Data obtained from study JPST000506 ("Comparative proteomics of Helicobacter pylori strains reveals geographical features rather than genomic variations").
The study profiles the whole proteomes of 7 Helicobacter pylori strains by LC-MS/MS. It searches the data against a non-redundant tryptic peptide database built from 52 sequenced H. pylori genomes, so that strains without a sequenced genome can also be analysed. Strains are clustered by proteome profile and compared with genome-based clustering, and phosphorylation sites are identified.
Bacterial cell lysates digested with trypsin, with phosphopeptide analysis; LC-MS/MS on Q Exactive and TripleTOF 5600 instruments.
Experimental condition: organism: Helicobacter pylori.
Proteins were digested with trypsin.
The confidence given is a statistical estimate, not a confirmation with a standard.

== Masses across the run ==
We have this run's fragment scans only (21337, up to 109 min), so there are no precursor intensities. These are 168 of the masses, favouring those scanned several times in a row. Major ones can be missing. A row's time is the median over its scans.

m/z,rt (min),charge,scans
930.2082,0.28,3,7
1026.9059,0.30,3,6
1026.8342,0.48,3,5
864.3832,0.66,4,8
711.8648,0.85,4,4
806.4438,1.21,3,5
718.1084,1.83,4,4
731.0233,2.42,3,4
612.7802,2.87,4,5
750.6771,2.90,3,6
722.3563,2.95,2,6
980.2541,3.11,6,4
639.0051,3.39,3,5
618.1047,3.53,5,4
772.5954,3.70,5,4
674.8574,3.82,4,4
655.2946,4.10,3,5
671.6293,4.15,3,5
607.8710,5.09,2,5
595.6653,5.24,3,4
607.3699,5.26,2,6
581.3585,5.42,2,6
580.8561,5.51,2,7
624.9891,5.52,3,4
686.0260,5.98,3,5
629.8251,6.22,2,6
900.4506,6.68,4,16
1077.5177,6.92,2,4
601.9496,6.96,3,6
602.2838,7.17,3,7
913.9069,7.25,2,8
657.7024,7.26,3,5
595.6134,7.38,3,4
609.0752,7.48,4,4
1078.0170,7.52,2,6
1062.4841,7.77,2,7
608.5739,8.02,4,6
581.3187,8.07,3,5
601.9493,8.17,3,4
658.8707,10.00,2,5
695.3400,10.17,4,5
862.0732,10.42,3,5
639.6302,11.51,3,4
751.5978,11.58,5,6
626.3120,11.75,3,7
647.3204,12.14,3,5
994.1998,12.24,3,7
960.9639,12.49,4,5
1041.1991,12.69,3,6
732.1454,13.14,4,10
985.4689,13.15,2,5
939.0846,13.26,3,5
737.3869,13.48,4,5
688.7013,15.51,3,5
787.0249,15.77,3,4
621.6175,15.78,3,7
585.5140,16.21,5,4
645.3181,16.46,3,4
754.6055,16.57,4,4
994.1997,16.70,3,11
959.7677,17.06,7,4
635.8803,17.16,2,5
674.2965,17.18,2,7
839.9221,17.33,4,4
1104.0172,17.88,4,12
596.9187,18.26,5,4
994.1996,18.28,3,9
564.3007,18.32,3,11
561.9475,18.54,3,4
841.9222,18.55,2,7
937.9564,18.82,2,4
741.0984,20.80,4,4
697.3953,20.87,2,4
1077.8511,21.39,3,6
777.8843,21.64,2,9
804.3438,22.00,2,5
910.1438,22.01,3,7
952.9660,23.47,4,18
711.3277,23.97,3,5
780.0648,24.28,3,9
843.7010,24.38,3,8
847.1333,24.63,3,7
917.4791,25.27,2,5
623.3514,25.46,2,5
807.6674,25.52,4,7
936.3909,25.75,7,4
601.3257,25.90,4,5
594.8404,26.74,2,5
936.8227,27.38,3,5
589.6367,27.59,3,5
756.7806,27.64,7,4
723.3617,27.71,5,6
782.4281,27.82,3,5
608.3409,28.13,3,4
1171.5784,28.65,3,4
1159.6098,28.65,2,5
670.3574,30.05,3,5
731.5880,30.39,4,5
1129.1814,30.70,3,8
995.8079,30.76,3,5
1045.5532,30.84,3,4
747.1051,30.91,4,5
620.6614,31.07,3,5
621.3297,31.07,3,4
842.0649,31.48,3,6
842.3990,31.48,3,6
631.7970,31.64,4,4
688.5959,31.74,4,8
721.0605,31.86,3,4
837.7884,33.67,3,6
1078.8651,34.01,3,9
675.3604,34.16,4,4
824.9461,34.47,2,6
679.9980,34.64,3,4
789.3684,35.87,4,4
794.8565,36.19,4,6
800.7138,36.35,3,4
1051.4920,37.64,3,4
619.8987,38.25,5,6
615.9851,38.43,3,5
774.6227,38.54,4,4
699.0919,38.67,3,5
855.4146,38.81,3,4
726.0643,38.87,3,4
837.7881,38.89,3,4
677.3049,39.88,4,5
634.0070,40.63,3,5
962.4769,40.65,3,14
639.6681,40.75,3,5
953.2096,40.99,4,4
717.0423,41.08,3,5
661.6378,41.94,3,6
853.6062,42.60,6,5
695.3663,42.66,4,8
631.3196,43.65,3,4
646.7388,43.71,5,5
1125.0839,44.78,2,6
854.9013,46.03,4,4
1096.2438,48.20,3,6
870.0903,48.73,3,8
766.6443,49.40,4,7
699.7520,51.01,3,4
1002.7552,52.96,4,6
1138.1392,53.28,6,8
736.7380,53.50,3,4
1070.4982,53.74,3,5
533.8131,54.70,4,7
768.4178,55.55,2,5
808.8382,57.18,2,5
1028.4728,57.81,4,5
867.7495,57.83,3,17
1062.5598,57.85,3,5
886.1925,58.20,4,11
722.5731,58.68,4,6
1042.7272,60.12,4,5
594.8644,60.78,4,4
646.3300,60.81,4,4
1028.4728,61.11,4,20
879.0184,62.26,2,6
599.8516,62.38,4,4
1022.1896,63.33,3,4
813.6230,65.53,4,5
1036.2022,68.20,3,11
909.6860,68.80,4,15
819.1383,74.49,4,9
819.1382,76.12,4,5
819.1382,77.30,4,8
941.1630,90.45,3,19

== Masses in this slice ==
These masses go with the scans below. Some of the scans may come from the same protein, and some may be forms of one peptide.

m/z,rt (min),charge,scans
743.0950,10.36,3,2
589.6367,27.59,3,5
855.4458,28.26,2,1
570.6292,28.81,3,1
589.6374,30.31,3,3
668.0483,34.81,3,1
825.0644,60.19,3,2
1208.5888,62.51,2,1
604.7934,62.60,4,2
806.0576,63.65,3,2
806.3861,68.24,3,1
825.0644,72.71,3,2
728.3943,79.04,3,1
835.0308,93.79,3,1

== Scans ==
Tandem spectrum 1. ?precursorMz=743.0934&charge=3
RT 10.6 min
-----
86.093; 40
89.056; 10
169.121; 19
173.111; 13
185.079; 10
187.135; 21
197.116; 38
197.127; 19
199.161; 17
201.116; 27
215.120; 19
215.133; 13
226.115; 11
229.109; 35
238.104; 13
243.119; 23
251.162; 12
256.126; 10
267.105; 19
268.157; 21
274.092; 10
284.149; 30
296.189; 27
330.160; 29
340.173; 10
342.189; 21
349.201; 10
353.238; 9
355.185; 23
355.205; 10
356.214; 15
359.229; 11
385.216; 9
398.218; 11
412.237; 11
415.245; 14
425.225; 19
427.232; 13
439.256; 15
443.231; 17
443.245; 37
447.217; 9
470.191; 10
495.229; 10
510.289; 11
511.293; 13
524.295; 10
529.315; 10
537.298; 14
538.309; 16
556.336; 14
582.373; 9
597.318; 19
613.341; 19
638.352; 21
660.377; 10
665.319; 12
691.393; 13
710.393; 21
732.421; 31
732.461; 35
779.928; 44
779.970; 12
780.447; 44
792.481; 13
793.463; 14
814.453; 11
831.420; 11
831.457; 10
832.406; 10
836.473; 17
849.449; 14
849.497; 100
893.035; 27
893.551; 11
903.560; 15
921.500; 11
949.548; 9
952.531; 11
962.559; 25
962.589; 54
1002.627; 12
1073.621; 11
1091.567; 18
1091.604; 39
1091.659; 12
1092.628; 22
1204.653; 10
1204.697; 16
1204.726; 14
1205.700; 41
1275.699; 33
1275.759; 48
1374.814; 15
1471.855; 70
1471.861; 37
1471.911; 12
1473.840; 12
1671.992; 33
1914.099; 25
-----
Assignment: ITVELISPVALELGTK(+57.02)FAIR (65%); anything else (35%)
Fragment assignments: 849.50: y_7 | 962.59: y_8 | 1275.76: y_11 | 1091.60: y_9 | 443.25: b_4 | 1471.86: y_13 | 1671.99: y_15 | 893.04: y_16++ | 1914.10: y_17 | 197.13: b_2-H2O | 1204.70: y_10 | 1374.81: y_12 | 537.30: y_9-H2O++ | 556.34: b_5 | 792.48: y_6 | 1073.62: y_9-H2O | 510.29: internal PVALE

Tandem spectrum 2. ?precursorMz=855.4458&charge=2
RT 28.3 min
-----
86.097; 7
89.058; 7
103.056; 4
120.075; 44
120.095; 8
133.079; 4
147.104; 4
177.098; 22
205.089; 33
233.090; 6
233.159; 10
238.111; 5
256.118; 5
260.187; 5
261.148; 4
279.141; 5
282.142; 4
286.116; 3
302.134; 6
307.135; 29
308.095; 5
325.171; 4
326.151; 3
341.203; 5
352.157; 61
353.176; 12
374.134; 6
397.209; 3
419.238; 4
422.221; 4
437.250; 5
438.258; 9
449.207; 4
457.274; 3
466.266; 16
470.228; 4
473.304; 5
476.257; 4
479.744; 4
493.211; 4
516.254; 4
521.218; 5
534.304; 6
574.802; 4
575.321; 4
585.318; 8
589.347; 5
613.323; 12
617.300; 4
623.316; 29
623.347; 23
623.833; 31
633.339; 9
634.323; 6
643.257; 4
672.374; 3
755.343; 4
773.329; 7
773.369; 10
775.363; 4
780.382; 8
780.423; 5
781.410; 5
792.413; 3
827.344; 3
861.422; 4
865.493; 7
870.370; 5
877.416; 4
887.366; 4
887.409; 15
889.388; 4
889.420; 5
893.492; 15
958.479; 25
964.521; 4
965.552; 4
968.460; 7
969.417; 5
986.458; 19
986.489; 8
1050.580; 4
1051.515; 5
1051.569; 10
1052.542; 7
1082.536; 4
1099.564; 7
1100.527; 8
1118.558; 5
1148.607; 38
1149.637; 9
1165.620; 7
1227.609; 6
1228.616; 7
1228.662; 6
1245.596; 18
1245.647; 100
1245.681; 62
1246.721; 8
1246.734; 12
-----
Assignment: GFFIPPSALFC(+57.02)NVLK (99%)
Fragment assignments: 1245.68: y_11 | 1148.61: y_10 | 623.35: y_11++ | 893.49: y_7 | 1051.57: y_9 | 633.34: y_5 | 86.10: imm L/I | 1228.66: y_11-NH3 | 473.30: y_4 | 780.42: y_6 | 574.80: y_10++ | 964.52: y_8

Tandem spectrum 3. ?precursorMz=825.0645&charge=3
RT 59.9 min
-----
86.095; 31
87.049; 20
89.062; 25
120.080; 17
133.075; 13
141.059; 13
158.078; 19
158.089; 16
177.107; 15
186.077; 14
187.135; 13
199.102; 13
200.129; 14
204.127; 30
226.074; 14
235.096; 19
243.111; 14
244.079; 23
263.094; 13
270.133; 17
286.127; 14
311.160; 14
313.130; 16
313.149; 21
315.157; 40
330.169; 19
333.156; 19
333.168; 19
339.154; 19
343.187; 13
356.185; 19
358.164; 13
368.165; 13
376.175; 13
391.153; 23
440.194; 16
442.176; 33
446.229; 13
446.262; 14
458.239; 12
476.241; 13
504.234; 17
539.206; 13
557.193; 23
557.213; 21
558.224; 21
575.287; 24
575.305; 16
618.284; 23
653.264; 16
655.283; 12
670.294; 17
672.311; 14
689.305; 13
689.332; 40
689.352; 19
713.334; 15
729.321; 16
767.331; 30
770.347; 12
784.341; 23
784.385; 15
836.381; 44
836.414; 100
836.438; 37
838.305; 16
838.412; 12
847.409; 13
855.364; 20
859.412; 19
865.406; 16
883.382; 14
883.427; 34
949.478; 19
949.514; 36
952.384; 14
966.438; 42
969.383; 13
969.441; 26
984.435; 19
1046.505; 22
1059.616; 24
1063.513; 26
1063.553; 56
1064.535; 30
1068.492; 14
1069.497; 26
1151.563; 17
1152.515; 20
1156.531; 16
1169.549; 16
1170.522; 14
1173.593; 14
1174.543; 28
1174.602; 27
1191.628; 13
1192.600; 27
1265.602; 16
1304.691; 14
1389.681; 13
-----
Assignment: NAPTNEDLNVTLQNIFNEIE(+57.02)K (35%); anything else (65%)
Fragment assignments: 836.41: y_6 | 1063.55: y_8 | 949.51: y_7 | 86.10: imm L/I | 1174.60: y_9-NH3 | 969.44: b_9 | 1046.51: y_8-NH3 | 1152.52: b_11-NH3 | 689.35: y_5 | 120.08: imm F | 1265.60: b_12-NH3 | 1169.55: b_11 | 158.09: y_2-H2O++ | 575.31: y_4 | 672.31: y_5-NH3 | 446.26: y_3 | 952.38: b_9-NH3 | 1068.49: b_10 | 1304.69: y_10 | 1173.59: y_9-H2O | 358.16: internal EDL | 1191.63: y_9

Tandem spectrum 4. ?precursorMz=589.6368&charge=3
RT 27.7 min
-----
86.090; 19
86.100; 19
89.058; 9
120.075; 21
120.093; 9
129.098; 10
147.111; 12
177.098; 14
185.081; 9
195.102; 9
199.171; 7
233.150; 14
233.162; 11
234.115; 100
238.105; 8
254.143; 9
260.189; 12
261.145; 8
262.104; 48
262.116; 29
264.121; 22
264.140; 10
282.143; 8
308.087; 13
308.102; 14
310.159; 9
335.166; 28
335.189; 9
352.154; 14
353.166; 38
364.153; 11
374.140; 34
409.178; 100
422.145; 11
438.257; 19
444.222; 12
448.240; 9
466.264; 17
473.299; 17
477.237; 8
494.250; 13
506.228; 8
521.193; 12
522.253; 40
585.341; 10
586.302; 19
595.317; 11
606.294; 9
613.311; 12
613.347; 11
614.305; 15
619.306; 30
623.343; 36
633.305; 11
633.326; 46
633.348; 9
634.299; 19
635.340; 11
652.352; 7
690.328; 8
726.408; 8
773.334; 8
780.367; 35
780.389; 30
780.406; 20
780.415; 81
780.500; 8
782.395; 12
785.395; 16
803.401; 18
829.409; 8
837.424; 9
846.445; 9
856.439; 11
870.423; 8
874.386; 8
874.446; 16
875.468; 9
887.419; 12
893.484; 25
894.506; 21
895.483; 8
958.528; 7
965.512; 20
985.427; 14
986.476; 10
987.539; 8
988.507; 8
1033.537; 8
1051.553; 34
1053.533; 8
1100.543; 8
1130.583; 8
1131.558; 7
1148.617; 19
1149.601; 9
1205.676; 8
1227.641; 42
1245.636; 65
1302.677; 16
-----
Compared with scan 2, this peptide measures about 57.01 Da heavier. Recurring here: that scan's y_4, y_5, y_6, y_7, y_9, y_10 and y_11++.
Assignment: (+57.02)-GFFIPPSALFC(+57.02)NVLK (70%); anything else (30%)
Fragment assignments: 1227.64: y_11-H2O | 623.34: y_11++ | 1051.55: y_9 | 262.12: b_2 | 893.48: y_7 | 780.41: y_6 | 1148.62: y_10 | 803.40: b_7 | 473.30: y_4 | 874.45: b_8 | 785.40: b_7-H2O | 147.11: y_1 | 856.44: b_8-H2O | 846.45: a_8 | 633.35: y_5 | 987.54: b_9 | 1033.54: y_9-H2O | 1130.58: y_10-H2O

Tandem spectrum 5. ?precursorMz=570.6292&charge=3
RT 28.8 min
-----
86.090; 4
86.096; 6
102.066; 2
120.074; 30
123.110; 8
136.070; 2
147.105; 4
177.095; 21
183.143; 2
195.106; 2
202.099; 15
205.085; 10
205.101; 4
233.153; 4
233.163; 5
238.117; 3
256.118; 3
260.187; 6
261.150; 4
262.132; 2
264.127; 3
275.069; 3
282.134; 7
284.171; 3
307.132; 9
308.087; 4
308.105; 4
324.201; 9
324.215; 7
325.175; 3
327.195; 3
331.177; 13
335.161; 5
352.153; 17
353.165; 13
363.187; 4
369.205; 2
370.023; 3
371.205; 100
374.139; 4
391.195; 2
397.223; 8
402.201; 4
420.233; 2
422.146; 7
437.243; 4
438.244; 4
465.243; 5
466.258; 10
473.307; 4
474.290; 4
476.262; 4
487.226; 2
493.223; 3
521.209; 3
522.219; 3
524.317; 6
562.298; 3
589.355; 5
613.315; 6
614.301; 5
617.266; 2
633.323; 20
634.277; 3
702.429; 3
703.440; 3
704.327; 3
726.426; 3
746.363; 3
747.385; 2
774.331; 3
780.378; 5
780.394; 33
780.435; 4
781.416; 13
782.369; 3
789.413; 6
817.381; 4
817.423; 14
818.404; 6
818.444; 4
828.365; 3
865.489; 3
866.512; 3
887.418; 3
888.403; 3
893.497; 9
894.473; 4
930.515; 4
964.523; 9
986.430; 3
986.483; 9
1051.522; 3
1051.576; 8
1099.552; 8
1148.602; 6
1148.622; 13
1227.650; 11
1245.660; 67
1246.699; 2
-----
The same neutral mass as scan 2, at another charge. Recurring here: that scan's y_4, y_7, y_8, y_9, y_10 and y_11.
Assignment: GFFIPPSALFC(+57.02)NVLK (99%)
Fragment assignments: 1245.66: y_11 | 780.39: y_6 | 817.42: b_8 | 1148.62: y_10 | 1227.65: y_11-H2O | 964.52: y_8 | 893.50: y_7 | 1051.58: y_9 | 422.15: internal FC(+57.02)N | 86.10: imm L/I | 465.24: b_4 | 205.10: b_2 | 473.31: y_4 | 930.52: b_9 | 818.44: y_14-NH3++ | 562.30: b_5

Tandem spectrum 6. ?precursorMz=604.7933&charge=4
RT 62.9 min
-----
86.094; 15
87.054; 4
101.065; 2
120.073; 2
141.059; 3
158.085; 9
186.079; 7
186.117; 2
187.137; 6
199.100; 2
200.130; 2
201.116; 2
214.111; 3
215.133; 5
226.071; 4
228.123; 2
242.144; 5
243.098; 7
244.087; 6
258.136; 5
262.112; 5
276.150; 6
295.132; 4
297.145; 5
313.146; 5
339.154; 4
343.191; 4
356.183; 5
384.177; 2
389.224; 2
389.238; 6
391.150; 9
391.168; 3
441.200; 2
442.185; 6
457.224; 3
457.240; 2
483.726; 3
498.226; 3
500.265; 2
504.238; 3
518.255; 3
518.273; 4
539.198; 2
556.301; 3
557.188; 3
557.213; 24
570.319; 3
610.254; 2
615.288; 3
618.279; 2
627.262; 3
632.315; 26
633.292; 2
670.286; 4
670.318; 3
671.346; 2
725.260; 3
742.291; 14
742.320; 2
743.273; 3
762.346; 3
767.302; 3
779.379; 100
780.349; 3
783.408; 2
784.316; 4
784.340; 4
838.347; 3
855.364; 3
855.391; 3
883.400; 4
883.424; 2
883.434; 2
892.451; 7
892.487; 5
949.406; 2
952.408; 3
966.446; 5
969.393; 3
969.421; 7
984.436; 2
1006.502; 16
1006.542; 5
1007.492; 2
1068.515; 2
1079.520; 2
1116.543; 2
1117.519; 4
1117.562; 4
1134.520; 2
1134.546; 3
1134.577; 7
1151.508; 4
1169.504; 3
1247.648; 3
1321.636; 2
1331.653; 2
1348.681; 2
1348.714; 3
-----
Assignment: NAPTNEDLNVTLQNIFNEIEK (99%)
Fragment assignments: 779.38: y_6 | 632.32: y_5 | 557.21: internal PTNED | 1006.50: y_8 | 86.09: imm L/I | 742.29: b_7 | 1134.58: y_9 | 969.42: b_9 | 276.15: y_2 | 389.24: y_3 | 313.15: internal PTN | 892.49: y_7 | 1117.56: y_9-NH3 | 87.05: a_1 | 343.19: internal TLQ | 518.27: y_4 | 1151.51: b_11-H2O | 504.24: internal IFNE | 838.35: b_8-NH3 | 855.39: b_8 | 725.26: b_7-NH3 | 1247.65: y_10 | 1348.71: y_11 | 952.41: b_9-NH3 | 762.35: y_6-NH3 | 627.26: b_6 | 615.29: y_5-NH3 | 498.23: b_5 | 500.27: y_4-H2O | 1068.52: b_10 | 384.18: b_4 | 610.25: b_6-NH3 | 186.12: y_3-H2O++ | 1331.65: y_11-NH3 | 1116.54: y_9-H2O

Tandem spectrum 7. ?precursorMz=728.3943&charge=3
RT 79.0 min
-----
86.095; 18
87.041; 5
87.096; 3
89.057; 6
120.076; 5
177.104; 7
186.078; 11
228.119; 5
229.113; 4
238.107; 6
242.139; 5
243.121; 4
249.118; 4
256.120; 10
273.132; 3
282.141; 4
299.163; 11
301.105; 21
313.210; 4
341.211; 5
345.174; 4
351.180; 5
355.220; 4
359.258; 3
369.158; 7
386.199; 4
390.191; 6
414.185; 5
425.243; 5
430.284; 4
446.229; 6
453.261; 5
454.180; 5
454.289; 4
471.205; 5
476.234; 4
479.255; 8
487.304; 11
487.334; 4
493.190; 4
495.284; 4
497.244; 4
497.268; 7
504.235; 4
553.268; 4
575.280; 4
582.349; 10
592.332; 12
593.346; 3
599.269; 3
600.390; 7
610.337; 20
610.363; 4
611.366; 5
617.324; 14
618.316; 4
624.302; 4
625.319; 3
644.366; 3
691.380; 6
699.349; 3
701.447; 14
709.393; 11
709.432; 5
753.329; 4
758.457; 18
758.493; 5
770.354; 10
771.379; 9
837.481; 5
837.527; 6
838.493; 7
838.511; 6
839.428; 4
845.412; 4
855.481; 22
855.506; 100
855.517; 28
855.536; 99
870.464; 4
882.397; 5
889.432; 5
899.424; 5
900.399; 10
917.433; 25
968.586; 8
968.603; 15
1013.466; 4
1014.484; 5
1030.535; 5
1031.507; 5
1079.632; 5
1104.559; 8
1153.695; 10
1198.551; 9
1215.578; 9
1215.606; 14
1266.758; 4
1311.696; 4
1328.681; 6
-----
Assignment: ANDLGGLEFLGQLPGTLGALVK (90%)
Fragment assignments: 855.54: y_9 | 917.43: b_9 | 86.10: imm L/I | 968.60: y_10 | 701.45: y_7 | 1215.61: b_12 | 1153.70: y_12 | 900.40: b_9-NH3 | 770.35: b_8 | 1198.55: b_12-NH3 | 497.27: internal PGTLGA | 838.51: y_9-NH3 | 837.53: y_9-H2O | 1328.68: b_13 | 899.42: b_9-H2O | 1079.63: y_11-NH3 | 1030.54: b_10 | 1266.76: y_13 | 753.33: b_8-NH3 | 624.30: b_7-NH3 | 487.33: y_5

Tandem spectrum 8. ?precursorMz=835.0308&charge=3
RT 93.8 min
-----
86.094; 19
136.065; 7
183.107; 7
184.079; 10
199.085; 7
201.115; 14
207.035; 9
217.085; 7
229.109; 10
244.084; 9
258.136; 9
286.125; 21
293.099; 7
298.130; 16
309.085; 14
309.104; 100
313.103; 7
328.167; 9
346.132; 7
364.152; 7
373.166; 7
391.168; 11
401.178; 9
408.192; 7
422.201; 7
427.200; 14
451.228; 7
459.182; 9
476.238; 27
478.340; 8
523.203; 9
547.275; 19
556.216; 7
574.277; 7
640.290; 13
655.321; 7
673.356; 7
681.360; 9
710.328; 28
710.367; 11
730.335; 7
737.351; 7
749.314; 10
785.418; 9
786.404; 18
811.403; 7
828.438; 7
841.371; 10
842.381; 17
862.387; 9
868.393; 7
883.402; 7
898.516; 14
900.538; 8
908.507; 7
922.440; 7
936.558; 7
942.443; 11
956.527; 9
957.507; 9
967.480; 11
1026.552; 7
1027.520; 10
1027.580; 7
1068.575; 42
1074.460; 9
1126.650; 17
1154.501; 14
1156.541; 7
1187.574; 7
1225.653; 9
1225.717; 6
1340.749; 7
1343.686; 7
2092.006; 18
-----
Assignment: SGIDVFGDAYEYLMTMYASNAGK (90%)
Fragment assignments: 710.33: y_7 | 476.24: y_5 | 86.09: imm L/I | 547.28: y_6 | 1154.50: b_11 | 942.44: y_9 | 841.37: y_8 | 862.39: b_9 | 373.17: b_4

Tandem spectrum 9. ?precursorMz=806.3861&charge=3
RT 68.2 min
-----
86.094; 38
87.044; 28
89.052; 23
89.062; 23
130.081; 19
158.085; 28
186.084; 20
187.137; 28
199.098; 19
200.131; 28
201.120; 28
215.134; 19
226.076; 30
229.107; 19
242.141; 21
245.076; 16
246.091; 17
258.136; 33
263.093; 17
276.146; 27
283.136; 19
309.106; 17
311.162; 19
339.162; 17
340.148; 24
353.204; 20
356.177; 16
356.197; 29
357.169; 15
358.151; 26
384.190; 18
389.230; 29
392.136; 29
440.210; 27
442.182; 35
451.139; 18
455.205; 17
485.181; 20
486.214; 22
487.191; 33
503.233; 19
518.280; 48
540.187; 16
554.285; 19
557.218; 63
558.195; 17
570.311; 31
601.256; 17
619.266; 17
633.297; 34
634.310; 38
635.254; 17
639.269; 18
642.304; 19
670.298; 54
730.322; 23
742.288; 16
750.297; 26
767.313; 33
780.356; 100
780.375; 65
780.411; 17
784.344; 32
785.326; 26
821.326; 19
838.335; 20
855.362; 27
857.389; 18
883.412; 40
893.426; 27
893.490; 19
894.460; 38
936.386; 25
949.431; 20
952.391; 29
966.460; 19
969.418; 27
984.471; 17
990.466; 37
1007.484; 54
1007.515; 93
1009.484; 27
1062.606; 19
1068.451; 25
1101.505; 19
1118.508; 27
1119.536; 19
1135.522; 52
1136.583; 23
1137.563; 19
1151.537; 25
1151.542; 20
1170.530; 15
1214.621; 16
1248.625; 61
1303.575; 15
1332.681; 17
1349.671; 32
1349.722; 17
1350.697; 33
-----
Compared with scan 6, this peptide measures about 0.99 Da heavier. Shared peaks include scan 6's b_7, b_9, y_2, y_3 and y_4. Moved by the same mass: scan 6's y_5 to 633.30, y_6 to 780.38, y_8 to 1007.48, y_10 to 1248.63.
Assignment: NAPTNEDLNVTLQNIFN(+0.98)EIEK (95%)
Fragment assignments: 780.38: y_6 | 1248.63: y_10 | 1007.48: y_8 | 670.30: internal PTNEDL | 518.28: y_4 | 86.09: imm L/I | 990.47: y_8-NH3 | 633.30: y_5 | 258.14: y_2-H2O | 1349.67: y_11 | 389.23: y_3 | 952.39: b_9-NH3 | 276.15: y_2 | 969.42: b_9 | 855.36: b_8 | 1118.51: y_9-NH3 | 1151.54: b_11-H2O | 186.08: b_2 | 838.34: b_8-NH3 | 283.14: b_3 | 384.19: b_4 | 742.29: b_7

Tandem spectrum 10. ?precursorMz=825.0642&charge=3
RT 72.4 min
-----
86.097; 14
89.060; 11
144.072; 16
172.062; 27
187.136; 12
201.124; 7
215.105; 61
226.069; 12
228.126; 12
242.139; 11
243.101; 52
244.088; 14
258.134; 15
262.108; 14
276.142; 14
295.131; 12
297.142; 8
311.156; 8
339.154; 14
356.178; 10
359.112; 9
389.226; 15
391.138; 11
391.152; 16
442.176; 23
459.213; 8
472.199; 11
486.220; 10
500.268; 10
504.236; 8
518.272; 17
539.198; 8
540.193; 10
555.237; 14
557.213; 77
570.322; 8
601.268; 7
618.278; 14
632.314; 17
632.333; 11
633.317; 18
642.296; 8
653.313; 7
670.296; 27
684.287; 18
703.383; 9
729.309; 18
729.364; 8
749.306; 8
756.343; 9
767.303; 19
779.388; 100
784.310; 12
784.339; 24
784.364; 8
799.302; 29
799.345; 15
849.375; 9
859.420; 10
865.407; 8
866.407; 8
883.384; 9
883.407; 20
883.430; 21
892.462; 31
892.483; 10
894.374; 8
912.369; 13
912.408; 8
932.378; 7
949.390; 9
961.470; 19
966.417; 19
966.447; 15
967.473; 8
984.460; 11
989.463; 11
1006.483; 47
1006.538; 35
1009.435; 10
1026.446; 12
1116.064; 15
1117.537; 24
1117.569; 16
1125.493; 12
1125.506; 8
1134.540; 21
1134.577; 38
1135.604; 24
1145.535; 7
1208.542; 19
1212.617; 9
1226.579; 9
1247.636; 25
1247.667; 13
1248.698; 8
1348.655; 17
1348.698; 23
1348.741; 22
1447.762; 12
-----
Relative to scan 6, the neutral mass is about 57.03 Da heavier. Recurring here: scan 6's y_4, y_6, y_7, y_9, y_10 and y_11. Moved by the same mass: scan 6's b_6 to 684.29, b_8 to 912.41, b_9 to 1026.45.
Assignment: (+57.02)-NAPTNEDLNVTLQNIFNEIEK (55%); NAPTNE(+57.02)DLNVTLQNIFNEIEK (5%); anything else (40%)
Fragment assignments under the best match: 779.39: y_6 | 1134.58: y_9 | 1006.54: y_8 | 1117.54: y_9-NH3 | 1348.70: y_11 | 1208.54: b_11-H2O | 684.29: b_6 | 518.27: y_4 | 1116.06: y_19++ | 86.10: imm L/I | 1247.67: y_10 | 1026.45: b_9 | 1447.76: y_12 | 632.33: y_5 | 1009.44: b_9-NH3 | 486.22: internal NEIE | 500.27: y_4-H2O | 892.48: y_7 | 1226.58: b_11 | 912.41: b_8 | 1125.51: b_10

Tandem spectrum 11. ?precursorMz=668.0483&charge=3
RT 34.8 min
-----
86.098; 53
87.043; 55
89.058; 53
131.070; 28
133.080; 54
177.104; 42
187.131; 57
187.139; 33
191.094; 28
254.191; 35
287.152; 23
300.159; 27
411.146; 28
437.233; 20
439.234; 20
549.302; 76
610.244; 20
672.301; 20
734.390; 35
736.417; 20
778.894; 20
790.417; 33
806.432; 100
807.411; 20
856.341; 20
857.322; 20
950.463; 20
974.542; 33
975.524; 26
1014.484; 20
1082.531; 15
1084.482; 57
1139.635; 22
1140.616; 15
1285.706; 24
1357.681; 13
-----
Assignment: no reliable match

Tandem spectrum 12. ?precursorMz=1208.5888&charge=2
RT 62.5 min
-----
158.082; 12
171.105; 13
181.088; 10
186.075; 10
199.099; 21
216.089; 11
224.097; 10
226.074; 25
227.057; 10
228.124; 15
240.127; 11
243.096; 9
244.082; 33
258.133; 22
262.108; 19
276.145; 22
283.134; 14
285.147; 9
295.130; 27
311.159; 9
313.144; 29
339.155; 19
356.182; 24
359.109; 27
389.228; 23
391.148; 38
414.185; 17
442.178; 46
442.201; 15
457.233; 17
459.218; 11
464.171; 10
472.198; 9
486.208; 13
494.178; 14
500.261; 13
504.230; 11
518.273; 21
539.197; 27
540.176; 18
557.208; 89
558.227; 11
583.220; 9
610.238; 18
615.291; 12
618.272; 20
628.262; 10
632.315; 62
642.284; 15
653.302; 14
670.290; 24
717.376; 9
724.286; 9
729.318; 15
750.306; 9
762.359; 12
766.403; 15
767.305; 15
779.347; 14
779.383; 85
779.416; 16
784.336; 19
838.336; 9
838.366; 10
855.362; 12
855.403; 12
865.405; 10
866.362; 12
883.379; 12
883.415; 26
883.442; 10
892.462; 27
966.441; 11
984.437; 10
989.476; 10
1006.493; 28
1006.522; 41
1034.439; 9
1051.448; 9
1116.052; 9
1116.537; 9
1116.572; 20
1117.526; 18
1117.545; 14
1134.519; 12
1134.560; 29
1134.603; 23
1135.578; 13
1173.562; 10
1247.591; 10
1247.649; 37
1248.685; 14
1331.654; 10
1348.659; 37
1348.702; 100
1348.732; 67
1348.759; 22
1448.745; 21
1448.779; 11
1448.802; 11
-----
Same neutral mass as scan 6, in a different charge state and at about the same time. Shared peaks include scan 6's y_3, y_4, y_5, y_6, y_8, y_9, y_10 and y_11.
Assignment: NAPTNEDLNVTLQNIFNEIEK (90%)
Fragment assignments: 1348.70: y_11 | 779.38: y_6 | 632.32: y_5 | 1006.52: y_8 | 1247.65: y_10 | 1134.56: y_9 | 313.14: internal PTN | 892.46: y_7 | 389.23: y_3 | 518.27: y_4 | 1116.57: y_9-H2O | 610.24: b_6-NH3 | 457.23: internal TLQN | 1117.55: y_9-NH3 | 283.13: b_3 | 500.26: y_4-H2O | 762.36: y_6-NH3 | 615.29: y_5-NH3 | 855.36: b_8 | 1331.65: y_11-NH3 | 989.48: y_8-NH3 | 472.20: internal NEDL | 1051.45: b_10-NH3 | 1116.05: y_19++ | 724.29: b_7-H2O | 838.34: b_8-NH3

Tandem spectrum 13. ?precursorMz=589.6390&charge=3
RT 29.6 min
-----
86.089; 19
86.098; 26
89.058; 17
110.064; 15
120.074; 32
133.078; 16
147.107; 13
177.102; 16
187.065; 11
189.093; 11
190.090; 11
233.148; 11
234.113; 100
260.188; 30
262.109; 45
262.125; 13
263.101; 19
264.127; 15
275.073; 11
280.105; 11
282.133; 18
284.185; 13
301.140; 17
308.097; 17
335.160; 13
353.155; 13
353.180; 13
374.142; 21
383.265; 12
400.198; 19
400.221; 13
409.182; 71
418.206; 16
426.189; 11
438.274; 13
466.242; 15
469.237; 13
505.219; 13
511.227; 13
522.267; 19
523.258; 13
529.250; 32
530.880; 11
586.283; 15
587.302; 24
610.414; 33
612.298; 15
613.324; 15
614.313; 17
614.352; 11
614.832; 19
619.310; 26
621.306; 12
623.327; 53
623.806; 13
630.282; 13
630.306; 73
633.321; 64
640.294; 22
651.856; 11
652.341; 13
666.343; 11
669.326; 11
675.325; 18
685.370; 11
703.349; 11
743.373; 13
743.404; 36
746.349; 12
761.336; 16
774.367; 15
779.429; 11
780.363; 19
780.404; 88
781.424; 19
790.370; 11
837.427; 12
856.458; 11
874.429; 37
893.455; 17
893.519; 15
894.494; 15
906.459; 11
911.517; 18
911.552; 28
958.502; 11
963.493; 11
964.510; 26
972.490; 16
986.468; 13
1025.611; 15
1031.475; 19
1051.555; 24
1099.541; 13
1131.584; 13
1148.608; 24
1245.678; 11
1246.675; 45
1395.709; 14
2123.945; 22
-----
Against scan 2, this peptide measures about 57.02 Da heavier. Shared peaks include scan 2's y_6, y_8, y_9, y_10 and y_11.
Assignment: (+57.02)-GFFIPPSALFC(+57.02)NVLK (75%); anything else (25%)
Fragment assignments: 780.40: y_6 | 409.18: b_3 | 633.32: y_5 | 623.33: y_11++ | 874.43: b_8 | 964.51: y_8 | 86.10: imm L/I | 619.31: b_5 | 1051.56: y_9 | 1148.61: y_10 | 522.27: b_4 | 614.83: y_11-NH3++ | 1131.58: y_10-NH3 | 353.18: internal PPSA | 1245.68: y_11

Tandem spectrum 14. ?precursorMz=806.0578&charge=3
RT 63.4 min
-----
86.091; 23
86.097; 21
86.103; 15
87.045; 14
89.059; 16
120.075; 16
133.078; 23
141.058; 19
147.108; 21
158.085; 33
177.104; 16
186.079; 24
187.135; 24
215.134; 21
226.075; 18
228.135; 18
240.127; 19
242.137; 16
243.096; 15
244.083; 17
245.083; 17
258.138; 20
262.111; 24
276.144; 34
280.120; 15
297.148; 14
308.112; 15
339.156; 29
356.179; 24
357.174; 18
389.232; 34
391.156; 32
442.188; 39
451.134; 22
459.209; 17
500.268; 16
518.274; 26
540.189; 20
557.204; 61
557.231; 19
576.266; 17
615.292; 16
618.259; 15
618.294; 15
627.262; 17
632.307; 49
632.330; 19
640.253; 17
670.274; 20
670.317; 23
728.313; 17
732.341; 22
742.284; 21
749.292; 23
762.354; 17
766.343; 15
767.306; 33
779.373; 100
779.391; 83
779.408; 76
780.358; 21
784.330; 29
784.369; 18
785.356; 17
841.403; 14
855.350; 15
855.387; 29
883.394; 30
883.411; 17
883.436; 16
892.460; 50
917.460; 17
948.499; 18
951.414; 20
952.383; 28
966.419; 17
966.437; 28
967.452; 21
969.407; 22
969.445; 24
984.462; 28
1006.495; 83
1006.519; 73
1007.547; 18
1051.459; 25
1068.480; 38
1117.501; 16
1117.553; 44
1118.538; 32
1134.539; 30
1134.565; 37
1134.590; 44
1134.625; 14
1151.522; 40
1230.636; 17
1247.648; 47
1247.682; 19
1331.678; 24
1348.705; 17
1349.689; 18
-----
Same neutral mass as scan 6, at another charge. The peaks in common include scan 6's y_3, y_4, y_5, y_6, y_8, y_9, y_10 and y_11.
Assignment: NAPTNEDLNVTLQNIFNEIEK (99%)
Fragment assignments: 779.39: y_6 | 1006.52: y_8 | 892.46: y_7 | 1247.65: y_10 | 1117.55: y_9-NH3 | 1134.59: y_9 | 1151.52: b_11-H2O | 442.19: internal PTNE | 1068.48: b_10 | 389.23: y_3 | 391.16: internal FNE | 855.39: b_8 | 952.38: b_9-NH3 | 518.27: y_4 | 1051.46: b_10-NH3 | 969.45: b_9 | 1331.68: y_11-NH3 | 86.10: imm L/I | 951.41: b_9-H2O | 632.33: y_5 | 357.17: internal NEI | 627.26: b_6 | 762.35: y_6-NH3 | 1348.71: y_11 | 1230.64: y_10-NH3 | 615.29: y_5-NH3 | 500.27: y_4-H2O

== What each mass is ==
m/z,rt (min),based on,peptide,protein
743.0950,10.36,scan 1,ITVELISPVALELGTK(+57.02)FAIR (uncertain),"tuf, if the peptide is right"
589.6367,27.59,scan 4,(+57.02)-GFFIPPSALFC(+57.02)NVLK (uncertain),"a variant or close relative of site-specific DNA-methyltransferase (adenine-specific) (A0A1Q9J9G4), if the peptide is right"
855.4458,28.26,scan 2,GFFIPPSALFC(+57.02)NVLK,a variant or close relative of site-specific DNA-methyltransferase (adenine-specific) (A0A1Q9J9G4)
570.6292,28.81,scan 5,GFFIPPSALFC(+57.02)NVLK,a variant or close relative of site-specific DNA-methyltransferase (adenine-specific) (A0A1Q9J9G4)
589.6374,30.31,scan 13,(+57.02)-GFFIPPSALFC(+57.02)NVLK (uncertain),"a variant or close relative of site-specific DNA-methyltransferase (adenine-specific) (A0A1Q9J9G4), if the peptide is right"
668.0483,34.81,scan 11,unassigned,-
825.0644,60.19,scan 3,NAPTNEDLNVTLQNIFNEIE(+57.02)K (only a guess),"site-specific DNA-methyltransferase (adenine-specific) (A0A1Q9J9G4), if the peptide is right"
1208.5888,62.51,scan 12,NAPTNEDLNVTLQNIFNEIEK,site-specific DNA-methyltransferase (adenine-specific) (A0A1Q9J9G4)
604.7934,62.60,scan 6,NAPTNEDLNVTLQNIFNEIEK,site-specific DNA-methyltransferase (adenine-specific) (A0A1Q9J9G4)
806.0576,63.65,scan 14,NAPTNEDLNVTLQNIFNEIEK,site-specific DNA-methyltransferase (adenine-specific) (A0A1Q9J9G4)
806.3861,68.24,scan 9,NAPTNEDLNVTLQNIFN(+0.98)EIEK,site-specific DNA-methyltransferase (adenine-specific) (A0A1Q9J9G4)
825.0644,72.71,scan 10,(+57.02)-NAPTNEDLNVTLQNIFNEIEK (uncertain),"site-specific DNA-methyltransferase (adenine-specific) (A0A1Q9J9G4), if the peptide is right"
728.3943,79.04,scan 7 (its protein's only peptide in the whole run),ANDLGGLEFLGQLPGTLGALVK,murB (rests on one peptide)
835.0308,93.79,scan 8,SGIDVFGDAYEYLMTMYASNAGK,site-specific DNA-methyltransferase (adenine-specific) (A0A1Q9J9G4)

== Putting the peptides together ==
- Scans 2, 5, 6, 8, 9, 12 and 14: 3 peptides of site-specific DNA-methyltransferase (adenine-specific) (BIZ48_03595, A0A1Q9J9G4) or of its close relatives. Scans 3, 4, 10 and 13 may belong here too.